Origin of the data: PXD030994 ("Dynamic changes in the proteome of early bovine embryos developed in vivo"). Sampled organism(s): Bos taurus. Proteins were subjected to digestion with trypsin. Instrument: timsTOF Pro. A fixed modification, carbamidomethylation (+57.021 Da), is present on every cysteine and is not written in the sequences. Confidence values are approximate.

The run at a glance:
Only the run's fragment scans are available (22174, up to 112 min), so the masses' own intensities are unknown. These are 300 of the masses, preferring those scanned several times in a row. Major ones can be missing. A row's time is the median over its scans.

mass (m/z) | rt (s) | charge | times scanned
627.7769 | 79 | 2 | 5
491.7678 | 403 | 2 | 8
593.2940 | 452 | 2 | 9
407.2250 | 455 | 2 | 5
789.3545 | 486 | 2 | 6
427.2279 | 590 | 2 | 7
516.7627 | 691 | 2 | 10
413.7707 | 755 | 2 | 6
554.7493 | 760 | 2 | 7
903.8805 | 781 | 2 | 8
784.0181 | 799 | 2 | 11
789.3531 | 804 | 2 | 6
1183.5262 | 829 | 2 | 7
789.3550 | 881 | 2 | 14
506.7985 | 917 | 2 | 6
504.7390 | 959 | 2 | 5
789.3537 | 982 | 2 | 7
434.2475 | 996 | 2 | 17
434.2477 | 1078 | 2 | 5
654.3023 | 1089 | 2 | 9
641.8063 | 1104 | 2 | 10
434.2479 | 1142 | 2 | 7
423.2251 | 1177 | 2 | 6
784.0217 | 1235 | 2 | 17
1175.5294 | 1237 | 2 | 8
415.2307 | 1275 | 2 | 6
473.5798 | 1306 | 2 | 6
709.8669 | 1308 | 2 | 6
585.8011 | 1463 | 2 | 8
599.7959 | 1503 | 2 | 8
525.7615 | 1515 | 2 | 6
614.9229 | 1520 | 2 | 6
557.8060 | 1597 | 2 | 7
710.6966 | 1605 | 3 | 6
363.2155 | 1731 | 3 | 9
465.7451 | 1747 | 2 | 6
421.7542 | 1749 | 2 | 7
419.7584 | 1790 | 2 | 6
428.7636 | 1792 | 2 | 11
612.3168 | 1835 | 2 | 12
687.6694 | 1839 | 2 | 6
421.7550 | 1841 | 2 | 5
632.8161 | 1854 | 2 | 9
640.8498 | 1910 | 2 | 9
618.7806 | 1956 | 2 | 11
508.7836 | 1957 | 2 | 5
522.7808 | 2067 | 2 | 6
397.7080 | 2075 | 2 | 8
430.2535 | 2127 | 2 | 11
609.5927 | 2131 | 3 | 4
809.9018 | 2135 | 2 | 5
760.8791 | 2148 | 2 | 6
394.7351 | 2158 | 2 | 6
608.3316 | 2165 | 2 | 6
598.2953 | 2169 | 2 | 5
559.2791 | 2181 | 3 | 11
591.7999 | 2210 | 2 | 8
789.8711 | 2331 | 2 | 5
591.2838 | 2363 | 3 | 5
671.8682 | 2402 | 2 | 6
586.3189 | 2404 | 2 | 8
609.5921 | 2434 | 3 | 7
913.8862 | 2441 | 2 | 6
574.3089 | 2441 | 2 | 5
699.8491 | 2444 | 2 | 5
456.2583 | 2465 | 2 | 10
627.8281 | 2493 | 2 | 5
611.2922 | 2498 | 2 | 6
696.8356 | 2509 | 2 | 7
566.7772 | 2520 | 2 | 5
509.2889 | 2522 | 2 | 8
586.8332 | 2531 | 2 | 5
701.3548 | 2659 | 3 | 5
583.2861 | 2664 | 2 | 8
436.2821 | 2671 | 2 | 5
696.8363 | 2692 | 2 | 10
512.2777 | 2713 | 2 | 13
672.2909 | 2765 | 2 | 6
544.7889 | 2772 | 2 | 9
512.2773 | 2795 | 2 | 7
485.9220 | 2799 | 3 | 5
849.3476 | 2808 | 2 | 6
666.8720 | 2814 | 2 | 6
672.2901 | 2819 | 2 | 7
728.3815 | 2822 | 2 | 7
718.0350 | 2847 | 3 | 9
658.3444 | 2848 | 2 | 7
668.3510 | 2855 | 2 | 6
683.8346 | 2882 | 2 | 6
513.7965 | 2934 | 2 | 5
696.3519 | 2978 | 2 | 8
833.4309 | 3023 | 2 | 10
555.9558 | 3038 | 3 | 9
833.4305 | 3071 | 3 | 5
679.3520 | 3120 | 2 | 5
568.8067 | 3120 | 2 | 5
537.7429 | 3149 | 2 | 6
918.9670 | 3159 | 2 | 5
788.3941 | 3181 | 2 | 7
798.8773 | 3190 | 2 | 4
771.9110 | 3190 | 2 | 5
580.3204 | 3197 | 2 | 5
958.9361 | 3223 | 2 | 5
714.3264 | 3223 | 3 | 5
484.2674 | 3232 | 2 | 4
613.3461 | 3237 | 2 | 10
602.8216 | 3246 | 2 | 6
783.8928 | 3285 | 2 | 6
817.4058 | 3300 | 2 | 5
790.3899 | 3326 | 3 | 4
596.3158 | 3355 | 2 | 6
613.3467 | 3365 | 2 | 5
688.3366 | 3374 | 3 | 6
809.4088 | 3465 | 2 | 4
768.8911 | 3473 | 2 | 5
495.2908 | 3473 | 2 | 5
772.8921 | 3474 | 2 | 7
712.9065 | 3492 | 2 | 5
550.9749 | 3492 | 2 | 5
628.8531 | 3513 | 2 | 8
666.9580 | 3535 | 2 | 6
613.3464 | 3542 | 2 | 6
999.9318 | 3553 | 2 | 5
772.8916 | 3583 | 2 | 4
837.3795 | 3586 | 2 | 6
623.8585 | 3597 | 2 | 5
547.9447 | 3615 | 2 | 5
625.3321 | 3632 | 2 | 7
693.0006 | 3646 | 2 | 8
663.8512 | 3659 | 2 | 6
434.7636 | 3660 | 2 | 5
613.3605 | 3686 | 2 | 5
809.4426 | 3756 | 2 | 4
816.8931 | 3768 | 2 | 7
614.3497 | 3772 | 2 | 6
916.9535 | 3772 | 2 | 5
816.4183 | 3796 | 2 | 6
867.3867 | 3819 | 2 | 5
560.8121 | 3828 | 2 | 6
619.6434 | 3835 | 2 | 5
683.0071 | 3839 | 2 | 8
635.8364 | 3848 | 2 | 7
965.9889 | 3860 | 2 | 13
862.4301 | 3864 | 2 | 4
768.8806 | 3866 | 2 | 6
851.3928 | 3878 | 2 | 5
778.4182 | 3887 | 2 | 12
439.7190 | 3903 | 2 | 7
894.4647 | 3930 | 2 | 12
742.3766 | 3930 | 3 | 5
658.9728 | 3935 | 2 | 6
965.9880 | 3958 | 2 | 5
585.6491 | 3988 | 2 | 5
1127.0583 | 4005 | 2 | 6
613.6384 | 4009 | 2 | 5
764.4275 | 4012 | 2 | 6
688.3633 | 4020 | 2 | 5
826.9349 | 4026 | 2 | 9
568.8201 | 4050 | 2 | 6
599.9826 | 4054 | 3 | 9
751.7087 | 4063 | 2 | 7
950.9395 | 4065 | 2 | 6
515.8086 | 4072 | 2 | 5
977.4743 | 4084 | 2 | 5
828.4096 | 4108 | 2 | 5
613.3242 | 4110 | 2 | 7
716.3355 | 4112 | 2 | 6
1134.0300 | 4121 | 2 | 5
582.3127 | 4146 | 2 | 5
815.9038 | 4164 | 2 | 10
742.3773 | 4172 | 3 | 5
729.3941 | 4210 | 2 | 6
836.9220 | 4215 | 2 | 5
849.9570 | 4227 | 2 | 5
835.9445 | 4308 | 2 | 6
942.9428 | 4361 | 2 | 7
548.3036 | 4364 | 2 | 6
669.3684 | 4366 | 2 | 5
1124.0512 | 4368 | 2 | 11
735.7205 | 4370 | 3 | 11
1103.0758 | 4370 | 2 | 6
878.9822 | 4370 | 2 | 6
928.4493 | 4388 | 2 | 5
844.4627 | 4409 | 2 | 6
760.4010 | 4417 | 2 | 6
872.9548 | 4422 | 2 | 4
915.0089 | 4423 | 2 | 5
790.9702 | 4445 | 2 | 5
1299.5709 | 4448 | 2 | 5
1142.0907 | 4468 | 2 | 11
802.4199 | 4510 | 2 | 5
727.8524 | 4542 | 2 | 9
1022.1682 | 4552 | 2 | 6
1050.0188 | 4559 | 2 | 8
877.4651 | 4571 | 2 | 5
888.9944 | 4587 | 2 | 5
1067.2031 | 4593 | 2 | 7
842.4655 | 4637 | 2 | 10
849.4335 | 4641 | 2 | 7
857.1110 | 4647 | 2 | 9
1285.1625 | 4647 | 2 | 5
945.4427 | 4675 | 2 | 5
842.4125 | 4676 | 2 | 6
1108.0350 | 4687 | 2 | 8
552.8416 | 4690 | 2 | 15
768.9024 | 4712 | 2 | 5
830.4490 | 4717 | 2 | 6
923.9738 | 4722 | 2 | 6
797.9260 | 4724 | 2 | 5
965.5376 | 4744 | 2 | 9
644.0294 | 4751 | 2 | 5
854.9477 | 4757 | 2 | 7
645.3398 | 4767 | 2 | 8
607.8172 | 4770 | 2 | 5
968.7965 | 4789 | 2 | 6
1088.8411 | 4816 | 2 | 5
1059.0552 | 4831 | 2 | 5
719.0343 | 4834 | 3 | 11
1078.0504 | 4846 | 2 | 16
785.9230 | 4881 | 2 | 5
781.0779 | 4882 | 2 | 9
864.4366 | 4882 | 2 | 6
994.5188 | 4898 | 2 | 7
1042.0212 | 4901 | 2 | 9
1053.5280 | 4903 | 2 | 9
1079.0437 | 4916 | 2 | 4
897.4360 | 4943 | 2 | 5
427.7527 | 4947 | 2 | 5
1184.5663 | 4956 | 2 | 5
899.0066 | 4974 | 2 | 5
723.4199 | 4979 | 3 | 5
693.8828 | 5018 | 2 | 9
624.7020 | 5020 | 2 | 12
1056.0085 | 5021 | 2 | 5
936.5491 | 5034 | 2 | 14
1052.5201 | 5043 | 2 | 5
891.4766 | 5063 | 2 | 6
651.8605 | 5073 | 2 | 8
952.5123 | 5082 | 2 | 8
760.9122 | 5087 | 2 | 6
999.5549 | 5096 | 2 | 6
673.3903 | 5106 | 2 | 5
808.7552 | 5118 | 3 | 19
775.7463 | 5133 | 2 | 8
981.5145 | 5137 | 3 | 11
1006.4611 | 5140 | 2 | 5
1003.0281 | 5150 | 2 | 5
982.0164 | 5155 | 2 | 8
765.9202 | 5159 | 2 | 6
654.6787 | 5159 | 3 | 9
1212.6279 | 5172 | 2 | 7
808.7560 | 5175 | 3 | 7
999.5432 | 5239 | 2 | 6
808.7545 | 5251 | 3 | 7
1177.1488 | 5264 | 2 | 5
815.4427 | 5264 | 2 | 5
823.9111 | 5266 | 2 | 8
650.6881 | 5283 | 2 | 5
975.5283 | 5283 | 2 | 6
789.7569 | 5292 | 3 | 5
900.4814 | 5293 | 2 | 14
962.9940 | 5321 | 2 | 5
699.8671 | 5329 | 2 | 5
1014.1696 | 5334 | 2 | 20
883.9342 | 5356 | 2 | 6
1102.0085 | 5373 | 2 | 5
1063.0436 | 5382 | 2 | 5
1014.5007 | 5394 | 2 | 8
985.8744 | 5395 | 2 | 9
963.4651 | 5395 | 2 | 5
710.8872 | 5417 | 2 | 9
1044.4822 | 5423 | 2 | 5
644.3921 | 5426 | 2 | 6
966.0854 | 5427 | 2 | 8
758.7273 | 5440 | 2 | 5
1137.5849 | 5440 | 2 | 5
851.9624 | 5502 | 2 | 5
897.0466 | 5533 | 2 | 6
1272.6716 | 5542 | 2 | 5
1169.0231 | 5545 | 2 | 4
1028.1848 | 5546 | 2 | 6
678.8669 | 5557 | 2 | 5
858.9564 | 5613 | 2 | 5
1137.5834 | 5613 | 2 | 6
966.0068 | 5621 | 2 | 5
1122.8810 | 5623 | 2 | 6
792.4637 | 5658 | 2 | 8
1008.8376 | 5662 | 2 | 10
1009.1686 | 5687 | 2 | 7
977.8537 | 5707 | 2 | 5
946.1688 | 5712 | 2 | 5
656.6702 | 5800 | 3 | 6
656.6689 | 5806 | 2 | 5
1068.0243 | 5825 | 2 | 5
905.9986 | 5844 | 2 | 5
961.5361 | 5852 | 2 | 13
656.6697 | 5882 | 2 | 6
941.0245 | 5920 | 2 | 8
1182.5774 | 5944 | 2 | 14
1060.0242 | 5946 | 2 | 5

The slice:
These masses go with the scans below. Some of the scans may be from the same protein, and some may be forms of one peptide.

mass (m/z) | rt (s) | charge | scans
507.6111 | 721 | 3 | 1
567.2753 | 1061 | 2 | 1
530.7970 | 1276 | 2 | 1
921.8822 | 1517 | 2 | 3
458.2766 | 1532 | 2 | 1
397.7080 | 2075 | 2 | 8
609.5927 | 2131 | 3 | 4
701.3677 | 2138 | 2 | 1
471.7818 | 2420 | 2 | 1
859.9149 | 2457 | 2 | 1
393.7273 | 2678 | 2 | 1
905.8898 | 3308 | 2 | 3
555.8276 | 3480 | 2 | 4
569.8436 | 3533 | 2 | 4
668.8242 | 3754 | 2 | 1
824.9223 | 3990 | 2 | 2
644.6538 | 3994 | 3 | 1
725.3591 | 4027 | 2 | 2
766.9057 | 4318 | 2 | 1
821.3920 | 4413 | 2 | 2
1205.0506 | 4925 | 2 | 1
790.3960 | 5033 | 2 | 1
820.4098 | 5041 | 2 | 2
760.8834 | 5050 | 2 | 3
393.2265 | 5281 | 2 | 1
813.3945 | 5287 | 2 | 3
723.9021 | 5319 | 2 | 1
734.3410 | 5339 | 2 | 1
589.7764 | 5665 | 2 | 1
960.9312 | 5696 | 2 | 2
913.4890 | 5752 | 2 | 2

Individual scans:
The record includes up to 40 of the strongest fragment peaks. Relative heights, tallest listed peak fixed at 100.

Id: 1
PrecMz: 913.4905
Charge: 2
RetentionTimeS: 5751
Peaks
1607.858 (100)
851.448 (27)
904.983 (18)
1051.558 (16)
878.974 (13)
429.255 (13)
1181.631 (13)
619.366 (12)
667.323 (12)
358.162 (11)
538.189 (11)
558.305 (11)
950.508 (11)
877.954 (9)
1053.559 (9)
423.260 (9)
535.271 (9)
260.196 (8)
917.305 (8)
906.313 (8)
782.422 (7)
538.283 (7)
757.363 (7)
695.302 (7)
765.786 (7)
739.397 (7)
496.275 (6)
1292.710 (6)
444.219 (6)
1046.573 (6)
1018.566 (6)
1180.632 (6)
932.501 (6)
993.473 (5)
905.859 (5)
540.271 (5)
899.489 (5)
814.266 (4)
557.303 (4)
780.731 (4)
Identified fragments: 1607.858 = y14; 851.448 = y7; 904.983 = precursor-NH3(2+); 1051.558 = y9; 667.323 = y5; 358.162 = internal-LED; 950.508 = y8; 877.954 = y15(2+); 423.260 = y3; 260.196 = y2; 538.283 = y4; 1292.710 = y11; 1046.573 = b10; 1018.566 = a10; 932.501 = y8-H2O; 557.303 = internal-PAFLQ
Match: AFPAFLQTVALEDYLK
Posterior probability: 99%

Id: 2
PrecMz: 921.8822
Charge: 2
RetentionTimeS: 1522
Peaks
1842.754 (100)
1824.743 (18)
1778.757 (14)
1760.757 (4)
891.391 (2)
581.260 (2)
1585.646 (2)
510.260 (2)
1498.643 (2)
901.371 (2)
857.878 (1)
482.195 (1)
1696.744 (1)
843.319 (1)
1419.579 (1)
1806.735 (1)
Identified fragments: 1842.754 = precursor; 581.260 = b5; 1585.646 = y13; 510.260 = y4; 1498.643 = y12; 901.371 = y7; 482.195 = b4; 843.319 = b7
Match: EQSHVM[Oxidation]DVM[Oxidation]EDSFTR
Posterior probability: 90%

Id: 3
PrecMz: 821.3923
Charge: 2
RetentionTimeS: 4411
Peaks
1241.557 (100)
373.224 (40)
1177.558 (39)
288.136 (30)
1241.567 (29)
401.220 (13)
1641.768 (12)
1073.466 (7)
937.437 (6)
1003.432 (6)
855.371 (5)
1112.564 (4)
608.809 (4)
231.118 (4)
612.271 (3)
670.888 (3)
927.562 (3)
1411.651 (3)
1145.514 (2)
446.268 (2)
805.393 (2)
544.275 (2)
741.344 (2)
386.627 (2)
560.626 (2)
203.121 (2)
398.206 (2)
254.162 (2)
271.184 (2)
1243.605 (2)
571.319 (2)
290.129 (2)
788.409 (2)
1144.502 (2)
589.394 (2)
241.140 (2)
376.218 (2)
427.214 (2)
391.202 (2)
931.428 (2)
Identified fragments: 373.224 = a4; 1177.558 = y11-CH4SO; 288.136 = b3; 1241.567 = y11; 401.220 = b4; 1641.768 = precursor; 1073.466 = y9; 855.371 = y7; 231.118 = b2; 612.271 = y11-H2O(2+); 1411.651 = y13; 1145.514 = y10 isotope; 446.268 = y4; 203.121 = a2; 1144.502 = y10
Match: MVGIPAAFDM[Oxidation]M[Oxidation]LTGR
Posterior probability: 99%

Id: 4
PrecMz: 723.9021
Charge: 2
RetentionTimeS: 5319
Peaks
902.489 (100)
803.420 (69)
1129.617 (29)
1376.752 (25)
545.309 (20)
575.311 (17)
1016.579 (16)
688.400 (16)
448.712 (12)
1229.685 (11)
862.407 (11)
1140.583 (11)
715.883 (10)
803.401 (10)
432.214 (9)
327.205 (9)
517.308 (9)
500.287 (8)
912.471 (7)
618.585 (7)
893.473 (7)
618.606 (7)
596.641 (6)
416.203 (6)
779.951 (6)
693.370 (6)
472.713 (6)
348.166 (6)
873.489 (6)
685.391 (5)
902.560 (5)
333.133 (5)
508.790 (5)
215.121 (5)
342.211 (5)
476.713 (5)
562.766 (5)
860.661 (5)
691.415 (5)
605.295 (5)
Identified fragments: 902.489 = y8; 803.420 = y7; 1129.617 = y10; 545.309 = b5; 575.311 = y5; 688.400 = y6; 517.308 = a5; 342.211 = y3-NH3
Match: AFVNLVDLSEALR
Posterior probability: 90%

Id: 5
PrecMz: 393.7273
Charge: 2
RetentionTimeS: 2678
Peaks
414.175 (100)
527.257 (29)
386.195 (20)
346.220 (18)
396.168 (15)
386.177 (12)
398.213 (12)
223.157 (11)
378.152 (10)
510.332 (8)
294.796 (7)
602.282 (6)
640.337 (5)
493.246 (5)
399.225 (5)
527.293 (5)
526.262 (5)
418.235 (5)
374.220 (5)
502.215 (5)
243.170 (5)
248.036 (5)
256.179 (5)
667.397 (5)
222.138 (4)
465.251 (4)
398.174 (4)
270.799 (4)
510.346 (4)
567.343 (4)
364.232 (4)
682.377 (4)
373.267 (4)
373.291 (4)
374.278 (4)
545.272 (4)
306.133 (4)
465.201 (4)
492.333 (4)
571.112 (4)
Identified fragments: nothing assigned
Match: no reliable match

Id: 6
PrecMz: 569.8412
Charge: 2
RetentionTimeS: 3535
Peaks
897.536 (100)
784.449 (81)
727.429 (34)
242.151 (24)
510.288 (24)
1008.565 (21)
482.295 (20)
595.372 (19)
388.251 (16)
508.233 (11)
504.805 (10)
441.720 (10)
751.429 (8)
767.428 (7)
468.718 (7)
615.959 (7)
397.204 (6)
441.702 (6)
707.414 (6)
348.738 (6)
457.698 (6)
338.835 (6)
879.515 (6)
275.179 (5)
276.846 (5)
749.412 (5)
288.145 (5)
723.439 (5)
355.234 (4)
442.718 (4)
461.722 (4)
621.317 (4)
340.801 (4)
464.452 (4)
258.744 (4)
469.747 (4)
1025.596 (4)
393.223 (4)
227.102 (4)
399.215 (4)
Identified fragments: 897.536 = y8; 784.449 = y7; 727.429 = y6; 242.151 = b2; 1008.565 = y9-NH3; 388.251 = y3; 751.429 = b7; 767.428 = y7-NH3; 397.204 = internal-LGPE; 879.515 = y8-H2O; 723.439 = a7; 355.234 = b3; 621.317 = b6-NH3; 1025.596 = y9; 227.102 = internal-PE
Match: LQLGPEILQK
Posterior probability: 99%

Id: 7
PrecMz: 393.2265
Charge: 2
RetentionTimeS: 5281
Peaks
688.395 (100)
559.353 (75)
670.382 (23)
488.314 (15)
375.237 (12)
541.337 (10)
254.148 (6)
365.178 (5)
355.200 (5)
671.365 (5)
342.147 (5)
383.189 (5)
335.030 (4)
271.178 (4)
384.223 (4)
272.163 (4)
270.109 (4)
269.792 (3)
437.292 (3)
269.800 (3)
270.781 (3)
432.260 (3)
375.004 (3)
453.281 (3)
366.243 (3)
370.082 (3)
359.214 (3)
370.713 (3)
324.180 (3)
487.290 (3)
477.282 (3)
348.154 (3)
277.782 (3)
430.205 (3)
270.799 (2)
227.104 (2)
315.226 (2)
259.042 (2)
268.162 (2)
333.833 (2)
Identified fragments: 688.395 = y6; 559.353 = y5; 670.382 = y6-H2O; 488.314 = y4; 375.237 = y3; 541.337 = y5-H2O; 671.365 = y6-NH3; 271.178 = y2-NH3; 384.223 = precursor-H2O(2+); 227.104 = b2
Match: PEALSLR
Posterior probability: 95%

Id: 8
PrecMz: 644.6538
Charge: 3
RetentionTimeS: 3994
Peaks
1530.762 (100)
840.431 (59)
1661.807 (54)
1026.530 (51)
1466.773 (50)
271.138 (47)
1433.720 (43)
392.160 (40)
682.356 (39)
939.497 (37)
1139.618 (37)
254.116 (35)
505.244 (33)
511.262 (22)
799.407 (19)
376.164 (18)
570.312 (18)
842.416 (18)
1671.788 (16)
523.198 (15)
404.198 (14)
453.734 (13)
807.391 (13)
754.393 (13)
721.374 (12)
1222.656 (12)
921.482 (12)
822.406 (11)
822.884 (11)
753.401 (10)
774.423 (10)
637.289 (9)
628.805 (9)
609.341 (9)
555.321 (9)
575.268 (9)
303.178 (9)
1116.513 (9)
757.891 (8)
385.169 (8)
Identified fragments: 840.431 = y7; 1661.807 = y14; 1026.530 = y9; 271.138 = b3; 392.160 = internal-M[Oxidation]PF; 682.356 = y5; 939.497 = y8; 1139.618 = y10; 254.116 = b3-NH3; 570.312 = y10(2+); 842.416 = b8-CH4SO; 921.482 = y8-H2O; 822.406 = y7-H2O; 822.884 = y14-NH3(2+); 753.401 = y6; 303.178 = y2; 757.891 = y13(2+)
Match: NGVM[Oxidation]PFMLSVSAEHLQR
Posterior probability: 60%
Alternatives: NGVMPFM[Oxidation]LSVSAEHLQR, probability 35%

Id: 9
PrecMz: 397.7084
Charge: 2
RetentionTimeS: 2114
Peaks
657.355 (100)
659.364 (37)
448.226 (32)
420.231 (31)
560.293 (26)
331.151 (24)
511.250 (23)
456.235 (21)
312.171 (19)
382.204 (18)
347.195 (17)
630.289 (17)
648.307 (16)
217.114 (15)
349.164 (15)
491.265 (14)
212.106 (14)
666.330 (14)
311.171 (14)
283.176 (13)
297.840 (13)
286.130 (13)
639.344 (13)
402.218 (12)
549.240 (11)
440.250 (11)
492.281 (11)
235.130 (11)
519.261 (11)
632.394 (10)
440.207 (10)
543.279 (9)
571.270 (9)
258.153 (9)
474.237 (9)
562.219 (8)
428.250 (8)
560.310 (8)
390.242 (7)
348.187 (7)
Identified fragments: nothing assigned
Match: no confident match

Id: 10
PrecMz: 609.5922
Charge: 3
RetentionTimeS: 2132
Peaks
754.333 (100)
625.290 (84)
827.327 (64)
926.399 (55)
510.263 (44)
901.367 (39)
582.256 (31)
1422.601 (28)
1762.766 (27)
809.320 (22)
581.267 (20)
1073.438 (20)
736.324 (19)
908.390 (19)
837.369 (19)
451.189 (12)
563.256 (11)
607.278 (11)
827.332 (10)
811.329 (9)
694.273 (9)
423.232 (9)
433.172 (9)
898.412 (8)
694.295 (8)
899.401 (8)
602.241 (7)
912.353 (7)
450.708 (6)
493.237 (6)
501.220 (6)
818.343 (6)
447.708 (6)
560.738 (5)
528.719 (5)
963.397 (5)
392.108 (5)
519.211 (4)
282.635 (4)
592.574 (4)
Compared with scan 2, this peptide measures about 16.00 Da lighter. The peaks in common include that scan's b5, y4 and y7. Moved by the same mass: that scan's b7 to 827.332.
Identified fragments: 754.333 = y6; 625.290 = y5; 926.399 = b8; 510.263 = y4; 901.367 = y7; 809.320 = b7-H2O; 581.267 = b5; 1073.438 = b9; 736.324 = y6-H2O; 908.390 = b8-H2O; 837.369 = y7-CH4SO; 451.189 = y7(2+); 563.256 = b5-H2O; 607.278 = y5-H2O; 827.332 = b7; 423.232 = y3; 694.295 = b6-H2O; 493.237 = y4-NH3; 392.108 = internal-M[Oxidation]ED
Match: EQSHVMDVM[Oxidation]EDSFTR
Posterior probability: 99%

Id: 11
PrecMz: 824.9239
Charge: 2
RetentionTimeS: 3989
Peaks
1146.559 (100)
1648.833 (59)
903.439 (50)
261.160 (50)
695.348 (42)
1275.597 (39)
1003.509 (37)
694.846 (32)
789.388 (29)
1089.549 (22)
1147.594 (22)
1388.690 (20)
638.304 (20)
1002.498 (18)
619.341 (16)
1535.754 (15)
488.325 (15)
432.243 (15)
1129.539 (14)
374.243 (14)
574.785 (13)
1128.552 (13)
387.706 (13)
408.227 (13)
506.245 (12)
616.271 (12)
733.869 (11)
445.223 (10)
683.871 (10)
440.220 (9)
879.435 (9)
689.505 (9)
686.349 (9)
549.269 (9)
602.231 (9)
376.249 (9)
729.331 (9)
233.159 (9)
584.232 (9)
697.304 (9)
Identified fragments: 1146.559 = y11; 1648.833 = precursor; 903.439 = y8; 261.160 = b2; 695.348 = y13(2+) isotope; 1275.597 = y12; 694.846 = y13(2+); 789.388 = y7; 1089.549 = y10; 1388.690 = y13; 638.304 = y12(2+); 1002.498 = y9; 1535.754 = y14; 432.243 = y4; 1129.539 = y11-NH3; 374.243 = b3; 1128.552 = y11-H2O
Match: LFLEGSVNDLESPTK
Posterior probability: 99%

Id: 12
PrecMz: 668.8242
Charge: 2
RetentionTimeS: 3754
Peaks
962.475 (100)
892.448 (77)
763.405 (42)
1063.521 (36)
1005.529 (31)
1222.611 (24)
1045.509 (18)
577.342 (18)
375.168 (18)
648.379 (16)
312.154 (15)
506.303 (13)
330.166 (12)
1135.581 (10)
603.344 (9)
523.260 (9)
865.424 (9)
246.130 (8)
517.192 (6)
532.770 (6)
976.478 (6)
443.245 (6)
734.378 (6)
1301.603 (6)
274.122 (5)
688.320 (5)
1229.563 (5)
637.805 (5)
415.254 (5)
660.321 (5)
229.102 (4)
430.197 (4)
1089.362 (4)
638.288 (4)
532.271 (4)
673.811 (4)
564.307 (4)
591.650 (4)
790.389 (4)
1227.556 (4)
Identified fragments: 962.475 = y8; 1063.521 = y9; 1045.509 = y9-H2O; 375.168 = b3; 603.344 = y5; 523.260 = y9-H2O(2+); 865.424 = y7; 246.130 = a2; 734.378 = y6; 274.122 = b2; 532.271 = y9(2+)
Match: CLTPMMSEVIR
Posterior probability: 99%
Further peaks fit a co-eluting peptide: ISEIEDAAFLAR [z=2] - 330.166 = b3; 443.245 = b4; 506.303 = y4; 577.342 = y5; 648.379 = y6; 763.405 = y7; 892.448 = y8; 1005.529 = y9

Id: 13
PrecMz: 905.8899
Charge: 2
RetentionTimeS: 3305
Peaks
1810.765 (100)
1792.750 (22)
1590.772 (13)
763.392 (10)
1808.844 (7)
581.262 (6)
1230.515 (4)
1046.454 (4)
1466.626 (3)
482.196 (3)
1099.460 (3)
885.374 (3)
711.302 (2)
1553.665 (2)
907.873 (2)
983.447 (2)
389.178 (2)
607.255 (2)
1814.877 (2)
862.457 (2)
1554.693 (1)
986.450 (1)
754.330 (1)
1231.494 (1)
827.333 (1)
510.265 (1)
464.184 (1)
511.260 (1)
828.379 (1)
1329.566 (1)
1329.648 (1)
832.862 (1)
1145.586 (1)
Compared with scan 10, the neutral mass is about 15.99 Da lighter. Recurring here: scan 10's b5, b7, y4 and y6. Moved by the same mass: scan 10's y7 to 885.374.
Identified fragments: 1810.765 = precursor; 581.262 = b5; 1230.515 = y10; 1466.626 = y12; 482.196 = b4; 1099.460 = y9; 885.374 = y7; 1553.665 = y13; 607.255 = y10-NH3(2+); 754.330 = y6; 827.333 = b7; 510.265 = y4; 464.184 = b4-H2O; 1329.566 = y11; 832.862 = y14-NH3(2+)
Match: EQSHVMDVMEDSFTR
Posterior probability: 99%
Further peaks fit a co-eluting peptide: M[Oxidation]APYQGPDAVPGALDYK [z=2] - 763.392 = y7; 862.457 = y8; 1046.454 = b10; 1590.772 = y15

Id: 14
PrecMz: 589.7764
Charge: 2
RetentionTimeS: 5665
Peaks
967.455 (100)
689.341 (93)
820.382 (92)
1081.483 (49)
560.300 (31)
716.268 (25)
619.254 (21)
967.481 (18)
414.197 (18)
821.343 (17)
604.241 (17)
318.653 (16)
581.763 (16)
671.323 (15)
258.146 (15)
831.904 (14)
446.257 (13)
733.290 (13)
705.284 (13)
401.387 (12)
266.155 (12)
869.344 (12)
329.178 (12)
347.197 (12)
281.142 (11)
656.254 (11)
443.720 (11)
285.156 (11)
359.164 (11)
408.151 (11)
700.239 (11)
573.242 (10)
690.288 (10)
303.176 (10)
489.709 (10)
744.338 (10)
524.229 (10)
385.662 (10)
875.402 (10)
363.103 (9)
Identified fragments: 967.455 = y8; 689.341 = y6; 820.382 = y7; 1081.483 = y9; 560.300 = y5; 716.268 = b6-NH3; 619.254 = b5; 414.197 = internal-ENVA; 671.323 = y6-H2O; 258.146 = y2-H2O; 446.257 = y4; 733.290 = b6; 329.178 = y3-H2O; 347.197 = y3; 285.156 = internal-NVA; 359.164 = b3
Match: PNFMENVAEK
Posterior probability: 99%

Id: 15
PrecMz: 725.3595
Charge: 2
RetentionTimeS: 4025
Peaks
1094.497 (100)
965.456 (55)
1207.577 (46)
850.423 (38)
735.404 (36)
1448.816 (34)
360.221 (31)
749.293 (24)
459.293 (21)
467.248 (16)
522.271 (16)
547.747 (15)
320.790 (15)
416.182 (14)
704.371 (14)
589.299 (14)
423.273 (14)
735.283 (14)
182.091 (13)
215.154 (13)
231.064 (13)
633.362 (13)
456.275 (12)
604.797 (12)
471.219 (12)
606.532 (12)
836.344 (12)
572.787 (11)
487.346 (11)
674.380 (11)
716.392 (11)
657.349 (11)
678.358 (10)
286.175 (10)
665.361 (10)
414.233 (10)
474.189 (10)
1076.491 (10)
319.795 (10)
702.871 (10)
Identified fragments: 1094.497 = y9; 965.456 = y8; 1207.577 = y10; 850.423 = y7; 735.404 = y6; 360.221 = y3; 459.293 = y4; 467.248 = b4-H2O; 547.747 = y9(2+); 1076.491 = y9-H2O
Match: ELLEDDFEVNVK
Posterior probability: 99%

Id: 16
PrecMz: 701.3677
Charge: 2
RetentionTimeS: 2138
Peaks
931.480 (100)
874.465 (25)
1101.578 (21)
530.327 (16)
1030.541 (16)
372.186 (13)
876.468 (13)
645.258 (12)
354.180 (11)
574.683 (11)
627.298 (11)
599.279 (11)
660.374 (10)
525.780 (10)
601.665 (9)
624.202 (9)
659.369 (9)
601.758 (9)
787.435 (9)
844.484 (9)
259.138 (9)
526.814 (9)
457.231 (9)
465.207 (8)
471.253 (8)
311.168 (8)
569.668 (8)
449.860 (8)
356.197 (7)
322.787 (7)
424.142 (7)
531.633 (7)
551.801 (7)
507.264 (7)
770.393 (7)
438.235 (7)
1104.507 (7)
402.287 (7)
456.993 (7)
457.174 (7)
Identified fragments: 931.480 = y8; 874.465 = y7; 1101.578 = y10; 530.327 = y4; 1030.541 = y9; 372.186 = b5; 354.180 = b5-H2O; 659.369 = y5; 787.435 = y6; 457.231 = y8-H2O(2+); 471.253 = b6; 507.264 = y9-NH3(2+); 770.393 = y6-NH3
Match: AATGAVGSQEELLR
Posterior probability: 99%

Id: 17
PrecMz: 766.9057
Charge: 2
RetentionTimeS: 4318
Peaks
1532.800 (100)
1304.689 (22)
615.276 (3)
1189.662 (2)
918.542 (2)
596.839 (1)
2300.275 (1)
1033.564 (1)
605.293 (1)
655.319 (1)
Identified fragments: 1532.800 = precursor; 1304.689 = y11; 615.276 = b5; 1189.662 = y10; 918.542 = y8; 1033.564 = y9
Match: LDDRDVEVFLGVR
Posterior probability: 90%

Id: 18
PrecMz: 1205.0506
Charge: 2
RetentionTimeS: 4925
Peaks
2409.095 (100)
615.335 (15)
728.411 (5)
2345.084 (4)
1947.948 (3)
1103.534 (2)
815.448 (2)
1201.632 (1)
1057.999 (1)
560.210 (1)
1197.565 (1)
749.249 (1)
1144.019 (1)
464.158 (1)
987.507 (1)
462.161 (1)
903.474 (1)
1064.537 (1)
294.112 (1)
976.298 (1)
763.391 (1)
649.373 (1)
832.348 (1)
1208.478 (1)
Identified fragments: 2409.095 = precursor; 615.335 = y5; 728.411 = y6; 1947.948 = y17; 815.448 = y7; 1201.632 = y11; 462.161 = b5; 1208.478 = b11
Match: GM[Oxidation]AADPEEYDLADLSSLPEIEK
Posterior probability: 60%

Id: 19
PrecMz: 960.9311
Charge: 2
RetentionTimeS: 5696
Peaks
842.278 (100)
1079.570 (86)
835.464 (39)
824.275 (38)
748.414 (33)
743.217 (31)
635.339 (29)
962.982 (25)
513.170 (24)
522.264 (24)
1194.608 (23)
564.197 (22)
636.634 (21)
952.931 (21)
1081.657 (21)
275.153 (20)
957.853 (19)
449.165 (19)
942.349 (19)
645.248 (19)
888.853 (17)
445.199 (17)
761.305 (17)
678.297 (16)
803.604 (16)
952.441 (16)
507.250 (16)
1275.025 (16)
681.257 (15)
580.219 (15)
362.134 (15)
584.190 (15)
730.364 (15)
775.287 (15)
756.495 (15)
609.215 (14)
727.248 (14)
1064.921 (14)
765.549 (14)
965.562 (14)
Identified fragments: 842.278 = b7; 1079.570 = y9; 835.464 = y7; 824.275 = b7-H2O; 748.414 = y6; 635.339 = y5; 522.264 = y4; 1194.608 = y10; 564.197 = b5; 362.134 = b3; 727.248 = b6
Match: VDM[Oxidation]DSYDPFSLLDM[Oxidation]LK
Posterior probability: 99%

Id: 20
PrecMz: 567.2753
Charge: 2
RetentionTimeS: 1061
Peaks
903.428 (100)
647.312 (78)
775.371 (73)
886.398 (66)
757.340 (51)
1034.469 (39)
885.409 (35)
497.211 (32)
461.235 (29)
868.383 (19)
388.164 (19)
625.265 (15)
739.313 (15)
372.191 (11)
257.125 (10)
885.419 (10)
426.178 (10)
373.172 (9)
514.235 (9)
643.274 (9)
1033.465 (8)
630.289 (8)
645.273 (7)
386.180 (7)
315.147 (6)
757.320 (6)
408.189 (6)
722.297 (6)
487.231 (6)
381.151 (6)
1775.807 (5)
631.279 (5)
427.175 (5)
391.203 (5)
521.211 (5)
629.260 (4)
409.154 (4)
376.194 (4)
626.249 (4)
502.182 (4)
Identified fragments: 903.428 = y7; 647.312 = y5; 775.371 = y6; 886.398 = y7-NH3; 1034.469 = y8; 461.235 = y4; 388.164 = internal-MQQ; 372.191 = y3-H2O; 257.125 = internal-QQ; 885.419 = y7-H2O; 373.172 = y3-NH3; 630.289 = y5-NH3; 386.180 = internal-QWA; 487.231 = b4
Match: VMQQWAENK
Posterior probability: 99%

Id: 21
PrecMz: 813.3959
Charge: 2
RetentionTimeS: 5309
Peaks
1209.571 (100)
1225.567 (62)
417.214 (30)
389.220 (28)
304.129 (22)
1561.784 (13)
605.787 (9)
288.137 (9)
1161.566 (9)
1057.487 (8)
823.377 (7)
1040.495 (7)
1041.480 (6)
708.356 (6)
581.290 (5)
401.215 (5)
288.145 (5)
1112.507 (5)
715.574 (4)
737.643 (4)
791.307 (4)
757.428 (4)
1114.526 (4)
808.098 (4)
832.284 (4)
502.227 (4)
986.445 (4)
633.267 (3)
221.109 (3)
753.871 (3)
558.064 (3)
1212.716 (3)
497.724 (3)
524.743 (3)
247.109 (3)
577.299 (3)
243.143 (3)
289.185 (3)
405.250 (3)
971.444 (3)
Identified fragments: 1209.571 = y11; 417.214 = b4; 389.220 = a4; 304.129 = b3; 823.377 = y7; 1041.480 = y9; 708.356 = y6; 1112.507 = y10; 502.227 = internal-PAAFD; 633.267 = internal-PAAFDM; 247.109 = b2
Match: M[Oxidation]VGIPAAFDMMLTGR
Posterior probability: 99%

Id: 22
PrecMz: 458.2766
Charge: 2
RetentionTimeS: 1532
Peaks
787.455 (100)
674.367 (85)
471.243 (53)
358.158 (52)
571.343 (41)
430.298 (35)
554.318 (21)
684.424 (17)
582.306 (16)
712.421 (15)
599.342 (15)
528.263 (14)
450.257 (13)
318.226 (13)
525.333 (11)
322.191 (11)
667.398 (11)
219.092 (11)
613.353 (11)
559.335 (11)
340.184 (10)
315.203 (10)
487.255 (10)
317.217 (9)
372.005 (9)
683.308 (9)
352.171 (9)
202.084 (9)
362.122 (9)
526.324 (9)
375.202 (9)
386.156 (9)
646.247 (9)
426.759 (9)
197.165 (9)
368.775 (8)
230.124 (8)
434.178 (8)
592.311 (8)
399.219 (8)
Identified fragments: 787.455 = y7; 674.367 = y6; 471.243 = internal-LDEL; 358.158 = internal-LDE; 571.343 = a5; 430.298 = y4; 684.424 = a6; 582.306 = b5-NH3; 712.421 = b6; 599.342 = b5; 559.335 = y5; 340.184 = b3-NH3; 317.217 = y3
Match: KLDELLGK
Posterior probability: 99%

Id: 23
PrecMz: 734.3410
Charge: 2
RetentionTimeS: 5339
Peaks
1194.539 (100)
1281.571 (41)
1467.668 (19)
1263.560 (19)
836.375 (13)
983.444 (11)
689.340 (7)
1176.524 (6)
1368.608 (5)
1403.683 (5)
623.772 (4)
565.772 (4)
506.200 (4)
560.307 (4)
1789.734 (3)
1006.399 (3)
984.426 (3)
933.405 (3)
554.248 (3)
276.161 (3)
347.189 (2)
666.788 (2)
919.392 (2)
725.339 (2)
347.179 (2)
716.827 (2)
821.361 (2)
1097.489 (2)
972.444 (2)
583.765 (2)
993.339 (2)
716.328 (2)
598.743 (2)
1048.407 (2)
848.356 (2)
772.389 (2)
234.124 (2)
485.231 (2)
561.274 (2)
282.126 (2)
Relative to scan 14, this peptide measures about 289.13 Da heavier. The peaks in common include scan 14's y3, y5 and y6.
Identified fragments: 1194.539 = y10; 1281.571 = y11; 1467.668 = precursor; 1263.560 = y11-H2O; 836.375 = y7; 983.444 = y8; 689.340 = y6; 1176.524 = y10-H2O; 1368.608 = y12; 560.307 = y5; 347.189 = y3; 725.339 = precursor-H2O(2+); 1097.489 = y9; 485.231 = b5
Match: VSSPNFM[Oxidation]ENVAEK
Posterior probability: 99%

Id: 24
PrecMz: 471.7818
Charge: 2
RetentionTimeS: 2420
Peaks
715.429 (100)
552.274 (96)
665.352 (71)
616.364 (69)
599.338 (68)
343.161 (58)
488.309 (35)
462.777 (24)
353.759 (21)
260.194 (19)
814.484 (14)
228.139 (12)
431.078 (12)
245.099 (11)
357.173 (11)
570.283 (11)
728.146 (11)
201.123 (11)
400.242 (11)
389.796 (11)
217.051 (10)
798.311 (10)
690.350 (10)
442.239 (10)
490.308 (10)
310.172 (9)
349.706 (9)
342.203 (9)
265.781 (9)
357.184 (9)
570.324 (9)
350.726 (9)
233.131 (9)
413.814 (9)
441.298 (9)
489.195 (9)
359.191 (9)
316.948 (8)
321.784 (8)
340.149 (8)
Identified fragments: 715.429 = y6; 552.274 = b5-H2O; 665.352 = b6-H2O; 616.364 = y5; 599.338 = y5-NH3; 343.161 = internal-VQD; 488.309 = y4; 462.777 = precursor-H2O(2+); 260.194 = y2; 814.484 = y7; 357.173 = internal-QDL; 570.283 = b5; 310.172 = b3-NH3; 349.706 = y6-NH3(2+)
Match: QVVQDLLK
Posterior probability: 99%

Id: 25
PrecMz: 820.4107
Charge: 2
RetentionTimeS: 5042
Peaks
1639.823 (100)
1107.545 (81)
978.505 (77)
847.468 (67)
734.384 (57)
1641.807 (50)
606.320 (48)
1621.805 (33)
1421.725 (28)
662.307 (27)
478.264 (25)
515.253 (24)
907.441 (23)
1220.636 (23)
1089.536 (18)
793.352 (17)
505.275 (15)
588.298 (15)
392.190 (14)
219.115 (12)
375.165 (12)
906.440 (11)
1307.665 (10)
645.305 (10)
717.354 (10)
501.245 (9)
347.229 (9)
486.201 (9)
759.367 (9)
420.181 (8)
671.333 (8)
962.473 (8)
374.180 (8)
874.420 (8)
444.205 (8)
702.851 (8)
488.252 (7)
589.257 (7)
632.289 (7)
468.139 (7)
Identified fragments: 1107.545 = y9; 978.505 = y8; 847.468 = y7; 734.384 = y6; 606.320 = y5; 1421.725 = y13; 662.307 = b7; 478.264 = y4; 515.253 = b6-H2O; 1220.636 = y10; 1089.536 = y9-H2O; 793.352 = b8; 392.190 = a5; 219.115 = b2; 906.440 = b9; 1307.665 = y11; 717.354 = y6-NH3; 501.245 = internal-MLQQ; 347.229 = y3; 420.181 = b5; 702.851 = y13-NH3(2+)
Match: FAGGSLEMLQQMISK
Posterior probability: 99%

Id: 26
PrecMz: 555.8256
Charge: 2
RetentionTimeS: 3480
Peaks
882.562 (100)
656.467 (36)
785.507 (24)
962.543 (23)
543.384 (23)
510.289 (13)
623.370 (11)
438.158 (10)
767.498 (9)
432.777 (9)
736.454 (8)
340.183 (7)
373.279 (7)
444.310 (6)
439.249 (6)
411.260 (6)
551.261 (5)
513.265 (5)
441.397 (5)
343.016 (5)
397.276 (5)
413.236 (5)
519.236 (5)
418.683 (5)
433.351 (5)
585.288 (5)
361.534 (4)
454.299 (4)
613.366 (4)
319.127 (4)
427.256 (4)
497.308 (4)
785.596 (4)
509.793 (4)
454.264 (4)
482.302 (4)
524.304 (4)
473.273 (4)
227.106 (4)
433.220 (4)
Identified fragments: 882.562 = y8; 656.467 = y6; 785.507 = y7; 543.384 = y5; 510.289 = internal-PELVA; 623.370 = internal-PELVAL; 438.158 = b5-NH3; 767.498 = y7-H2O; 432.777 = y8-H2O(2+); 340.183 = internal-PEL; 373.279 = y3; 439.249 = internal-PELV; 413.236 = internal-ELVA
Match: GGNPELVALIK
Posterior probability: 99%

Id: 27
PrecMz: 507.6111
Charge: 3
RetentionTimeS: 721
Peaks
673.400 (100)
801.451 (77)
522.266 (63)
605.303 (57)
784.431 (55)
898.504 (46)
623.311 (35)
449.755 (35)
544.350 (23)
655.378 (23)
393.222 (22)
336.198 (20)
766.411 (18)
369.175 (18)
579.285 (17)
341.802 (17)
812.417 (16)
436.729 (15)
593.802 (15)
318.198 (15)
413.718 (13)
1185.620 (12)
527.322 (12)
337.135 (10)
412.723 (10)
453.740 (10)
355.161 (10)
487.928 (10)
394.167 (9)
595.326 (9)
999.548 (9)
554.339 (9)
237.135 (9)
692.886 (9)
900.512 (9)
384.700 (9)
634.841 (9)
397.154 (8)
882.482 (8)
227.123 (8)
Identified fragments: 673.400 = y5; 801.451 = y6; 522.266 = b5; 605.303 = b6-H2O; 784.431 = y6-NH3; 898.504 = y7; 623.311 = b6; 449.755 = y7(2+); 544.350 = y4; 655.378 = y5-H2O; 393.222 = b4; 336.198 = b3; 318.198 = b3-H2O; 1185.620 = y10; 527.322 = y4-NH3; 355.161 = internal-PQE; 999.548 = y8; 237.135 = b2
Match: HVVGETPQEQLKR
Posterior probability: 99%

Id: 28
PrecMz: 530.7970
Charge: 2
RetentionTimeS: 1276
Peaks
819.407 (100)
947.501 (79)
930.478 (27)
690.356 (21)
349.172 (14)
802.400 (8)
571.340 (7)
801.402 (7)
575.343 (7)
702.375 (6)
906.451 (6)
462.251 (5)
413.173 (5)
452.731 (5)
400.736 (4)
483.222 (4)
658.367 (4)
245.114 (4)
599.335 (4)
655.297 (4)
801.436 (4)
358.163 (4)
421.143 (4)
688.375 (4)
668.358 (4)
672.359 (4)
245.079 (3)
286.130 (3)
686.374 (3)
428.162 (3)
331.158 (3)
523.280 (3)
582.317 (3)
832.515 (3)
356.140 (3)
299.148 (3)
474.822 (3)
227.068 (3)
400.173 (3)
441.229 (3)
Identified fragments: 819.407 = y7; 947.501 = y8; 930.478 = y8-NH3; 690.356 = y6; 349.172 = y3; 571.340 = a5; 801.402 = y7-H2O; 575.343 = y5; 462.251 = y4; 245.114 = y2-NH3; 599.335 = b5; 672.359 = y6-H2O; 331.158 = y3-H2O; 582.317 = b5-NH3
Match: IKEDILSDK
Posterior probability: 99%

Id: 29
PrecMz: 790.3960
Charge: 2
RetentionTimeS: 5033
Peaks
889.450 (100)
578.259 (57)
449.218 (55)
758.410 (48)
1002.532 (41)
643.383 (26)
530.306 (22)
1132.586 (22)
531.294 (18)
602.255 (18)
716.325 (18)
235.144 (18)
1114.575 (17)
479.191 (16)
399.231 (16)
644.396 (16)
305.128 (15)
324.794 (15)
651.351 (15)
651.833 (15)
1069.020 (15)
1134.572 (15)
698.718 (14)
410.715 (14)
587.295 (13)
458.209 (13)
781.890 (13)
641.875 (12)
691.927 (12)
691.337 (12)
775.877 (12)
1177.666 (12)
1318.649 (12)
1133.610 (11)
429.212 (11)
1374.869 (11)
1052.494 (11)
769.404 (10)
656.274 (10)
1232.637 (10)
Identified fragments: 889.450 = y7; 578.259 = b4; 449.218 = b3; 758.410 = y6; 1002.532 = y8; 643.383 = y5; 530.306 = y4; 235.144 = a2; 479.191 = internal-YWE; 399.231 = y3-NH3; 781.890 = precursor-NH3(2+); 691.337 = b5; 429.212 = internal-WEL
Match: VYWELMDLNQIR
Posterior probability: 99%

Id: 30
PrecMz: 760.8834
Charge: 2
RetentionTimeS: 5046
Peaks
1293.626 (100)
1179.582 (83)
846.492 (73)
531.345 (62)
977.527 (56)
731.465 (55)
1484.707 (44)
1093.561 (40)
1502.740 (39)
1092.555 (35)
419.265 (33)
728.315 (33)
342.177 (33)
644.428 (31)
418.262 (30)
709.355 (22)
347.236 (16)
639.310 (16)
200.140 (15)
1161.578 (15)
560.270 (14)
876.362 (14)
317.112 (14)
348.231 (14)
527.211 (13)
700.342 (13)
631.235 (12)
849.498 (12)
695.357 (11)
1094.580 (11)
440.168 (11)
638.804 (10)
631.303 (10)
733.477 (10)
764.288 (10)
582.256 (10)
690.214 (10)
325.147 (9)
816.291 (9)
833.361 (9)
Identified fragments: 1293.626 = y12; 1179.582 = y11; 846.492 = y8; 531.345 = y5; 977.527 = y9; 731.465 = y7; 1093.561 = y10 isotope; 1092.555 = y10; 342.177 = b3; 644.428 = y6; 418.262 = y4; 639.310 = y12-NH3(2+) isotope; 200.140 = a2; 1161.578 = y11-H2O; 527.211 = b5-NH3; 695.357 = y13-NH3(2+); 638.804 = y12-NH3(2+); 325.147 = b3-NH3
Match: NLNSDMDSILASLK
Posterior probability: 99%

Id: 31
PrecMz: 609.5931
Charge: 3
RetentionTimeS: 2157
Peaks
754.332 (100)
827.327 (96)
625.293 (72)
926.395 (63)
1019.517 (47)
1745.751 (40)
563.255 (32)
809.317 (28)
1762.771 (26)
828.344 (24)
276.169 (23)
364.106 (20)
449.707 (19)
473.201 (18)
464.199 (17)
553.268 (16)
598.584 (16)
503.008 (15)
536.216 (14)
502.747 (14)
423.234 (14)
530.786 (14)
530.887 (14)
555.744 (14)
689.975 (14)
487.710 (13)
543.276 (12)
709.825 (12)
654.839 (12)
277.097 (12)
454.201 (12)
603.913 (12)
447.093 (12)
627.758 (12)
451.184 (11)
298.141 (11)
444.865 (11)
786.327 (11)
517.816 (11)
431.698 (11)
Same precursor as scan 10 and at about the same time. The peaks in common include that scan's b7, b8, y3, y5, y6 and y7(2+).
Identified fragments: 754.332 = y6; 827.327 = b7; 625.293 = y5; 926.395 = b8; 563.255 = b5-H2O; 809.317 = b7-H2O; 276.169 = y2; 423.234 = y3; 603.913 = precursor-NH3(3+); 451.184 = y7(2+)
Match: EQSHVMDVM[Oxidation]EDSFTR
Posterior probability: 90%

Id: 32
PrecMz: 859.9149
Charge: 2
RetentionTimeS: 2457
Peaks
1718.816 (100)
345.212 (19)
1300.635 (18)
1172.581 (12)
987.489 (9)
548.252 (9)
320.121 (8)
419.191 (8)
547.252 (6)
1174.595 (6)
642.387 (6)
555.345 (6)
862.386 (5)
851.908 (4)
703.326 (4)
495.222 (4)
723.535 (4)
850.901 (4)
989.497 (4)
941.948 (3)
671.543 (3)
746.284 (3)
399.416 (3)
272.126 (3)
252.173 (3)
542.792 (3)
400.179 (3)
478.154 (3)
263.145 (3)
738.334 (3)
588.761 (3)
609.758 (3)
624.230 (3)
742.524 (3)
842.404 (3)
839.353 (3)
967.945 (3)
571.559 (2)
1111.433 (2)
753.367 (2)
Identified fragments: 1718.816 = precursor; 345.212 = y3; 1300.635 = y12; 1172.581 = y11; 987.489 = y9; 320.121 = b3; 419.191 = b4; 547.252 = b5; 642.387 = y6; 555.345 = y5; 850.901 = precursor-H2O(2+); 400.179 = internal-GDVQ
Match: FGDVQGQESESPLPTK
Posterior probability: 90%

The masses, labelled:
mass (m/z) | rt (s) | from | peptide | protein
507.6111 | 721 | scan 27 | HVVGETPQEQLKR | NLRP8
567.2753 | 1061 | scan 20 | VMQQWAENK | NLRP8
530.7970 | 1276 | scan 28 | IKEDILSDK | UGGT2
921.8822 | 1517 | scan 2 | EQSHVM[Oxidation]DVM[Oxidation]EDSFTR | CLU
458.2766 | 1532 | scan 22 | KLDELLGK | SMIM12
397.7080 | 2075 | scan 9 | unlabelled | -
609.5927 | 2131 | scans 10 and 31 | EQSHVMDVM[Oxidation]EDSFTR | CLU
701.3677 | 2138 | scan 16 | AATGAVGSQEELLR | MICAL1
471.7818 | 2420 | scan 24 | QVVQDLLK | OSBPL1A
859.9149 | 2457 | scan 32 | FGDVQGQESESPLPTK | VCPIP1
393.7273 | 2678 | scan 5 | unlabelled | -
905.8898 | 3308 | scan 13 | EQSHVMDVMEDSFTR | CLU
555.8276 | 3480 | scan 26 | GGNPELVALIK | GGPS1
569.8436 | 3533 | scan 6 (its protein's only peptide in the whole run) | LQLGPEILQK | AMACR (rests on one peptide)
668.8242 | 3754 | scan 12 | CLTPMMSEVIR | HADHA
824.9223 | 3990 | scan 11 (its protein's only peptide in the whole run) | LFLEGSVNDLESPTK | DUOXA2 (rests on one peptide)
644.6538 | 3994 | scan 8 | NGVM[Oxidation]PFMLSVSAEHLQR (site uncertain) | NLRP8
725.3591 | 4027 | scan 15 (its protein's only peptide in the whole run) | ELLEDDFEVNVK | ESF1 (rests on one peptide)
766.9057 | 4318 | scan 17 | LDDRDVEVFLGVR | NLRP8
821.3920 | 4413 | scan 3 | MVGIPAAFDM[Oxidation]M[Oxidation]LTGR | HADHA
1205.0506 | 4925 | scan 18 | GM[Oxidation]AADPEEYDLADLSSLPEIEK (uncertain) | POR, if the peptide is right
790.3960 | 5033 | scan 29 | VYWELMDLNQIR | ITFG1
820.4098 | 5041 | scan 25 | FAGGSLEMLQQMISK | HADHA
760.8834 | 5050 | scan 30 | NLNSDMDSILASLK | HADHA
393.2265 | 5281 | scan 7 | PEALSLR | NLRP8
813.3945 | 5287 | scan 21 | M[Oxidation]VGIPAAFDMMLTGR | HADHA
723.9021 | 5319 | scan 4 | AFVNLVDLSEALR | PLB1
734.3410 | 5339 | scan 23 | VSSPNFM[Oxidation]ENVAEK | CLU
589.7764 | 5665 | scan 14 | PNFMENVAEK | CLU
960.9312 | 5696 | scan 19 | VDM[Oxidation]DSYDPFSLLDM[Oxidation]LK | UGGT2
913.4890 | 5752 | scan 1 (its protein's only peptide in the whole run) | AFPAFLQTVALEDYLK | NDUFAF6 (rests on one peptide)

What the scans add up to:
- Scans 2, 10, 13, 14, 23 and 31: 3 peptides of Clusterin (CLU, P17697). These scans cover residues 162-176 and 415-427 of its 439 residues.
- Scans 3, 12, 21, 25 and 30: 4 peptides of enoyl-CoA hydratase (HADHA, A0A3Q1NDR1). These scans cover residues 199-213, 557-567, 618-632 and 654-667 of its 770 residues.
- Scans 7, 8, 17, 20 and 27: 5 peptides of NLR family pyrin domain containing 8 (NLRP8, E1BL33). These scans cover residues 40-56, 132-138, 225-233, 443-455 and 481-493 of its 1061 residues.
- Scans 19 and 28: 2 peptides of UDP-glucose ceramide glucosyltransferase-like 1 (UGGT2, A0AAA9RVW3). These scans cover residues 384-399 and 1188-1196 of its 1517 residues.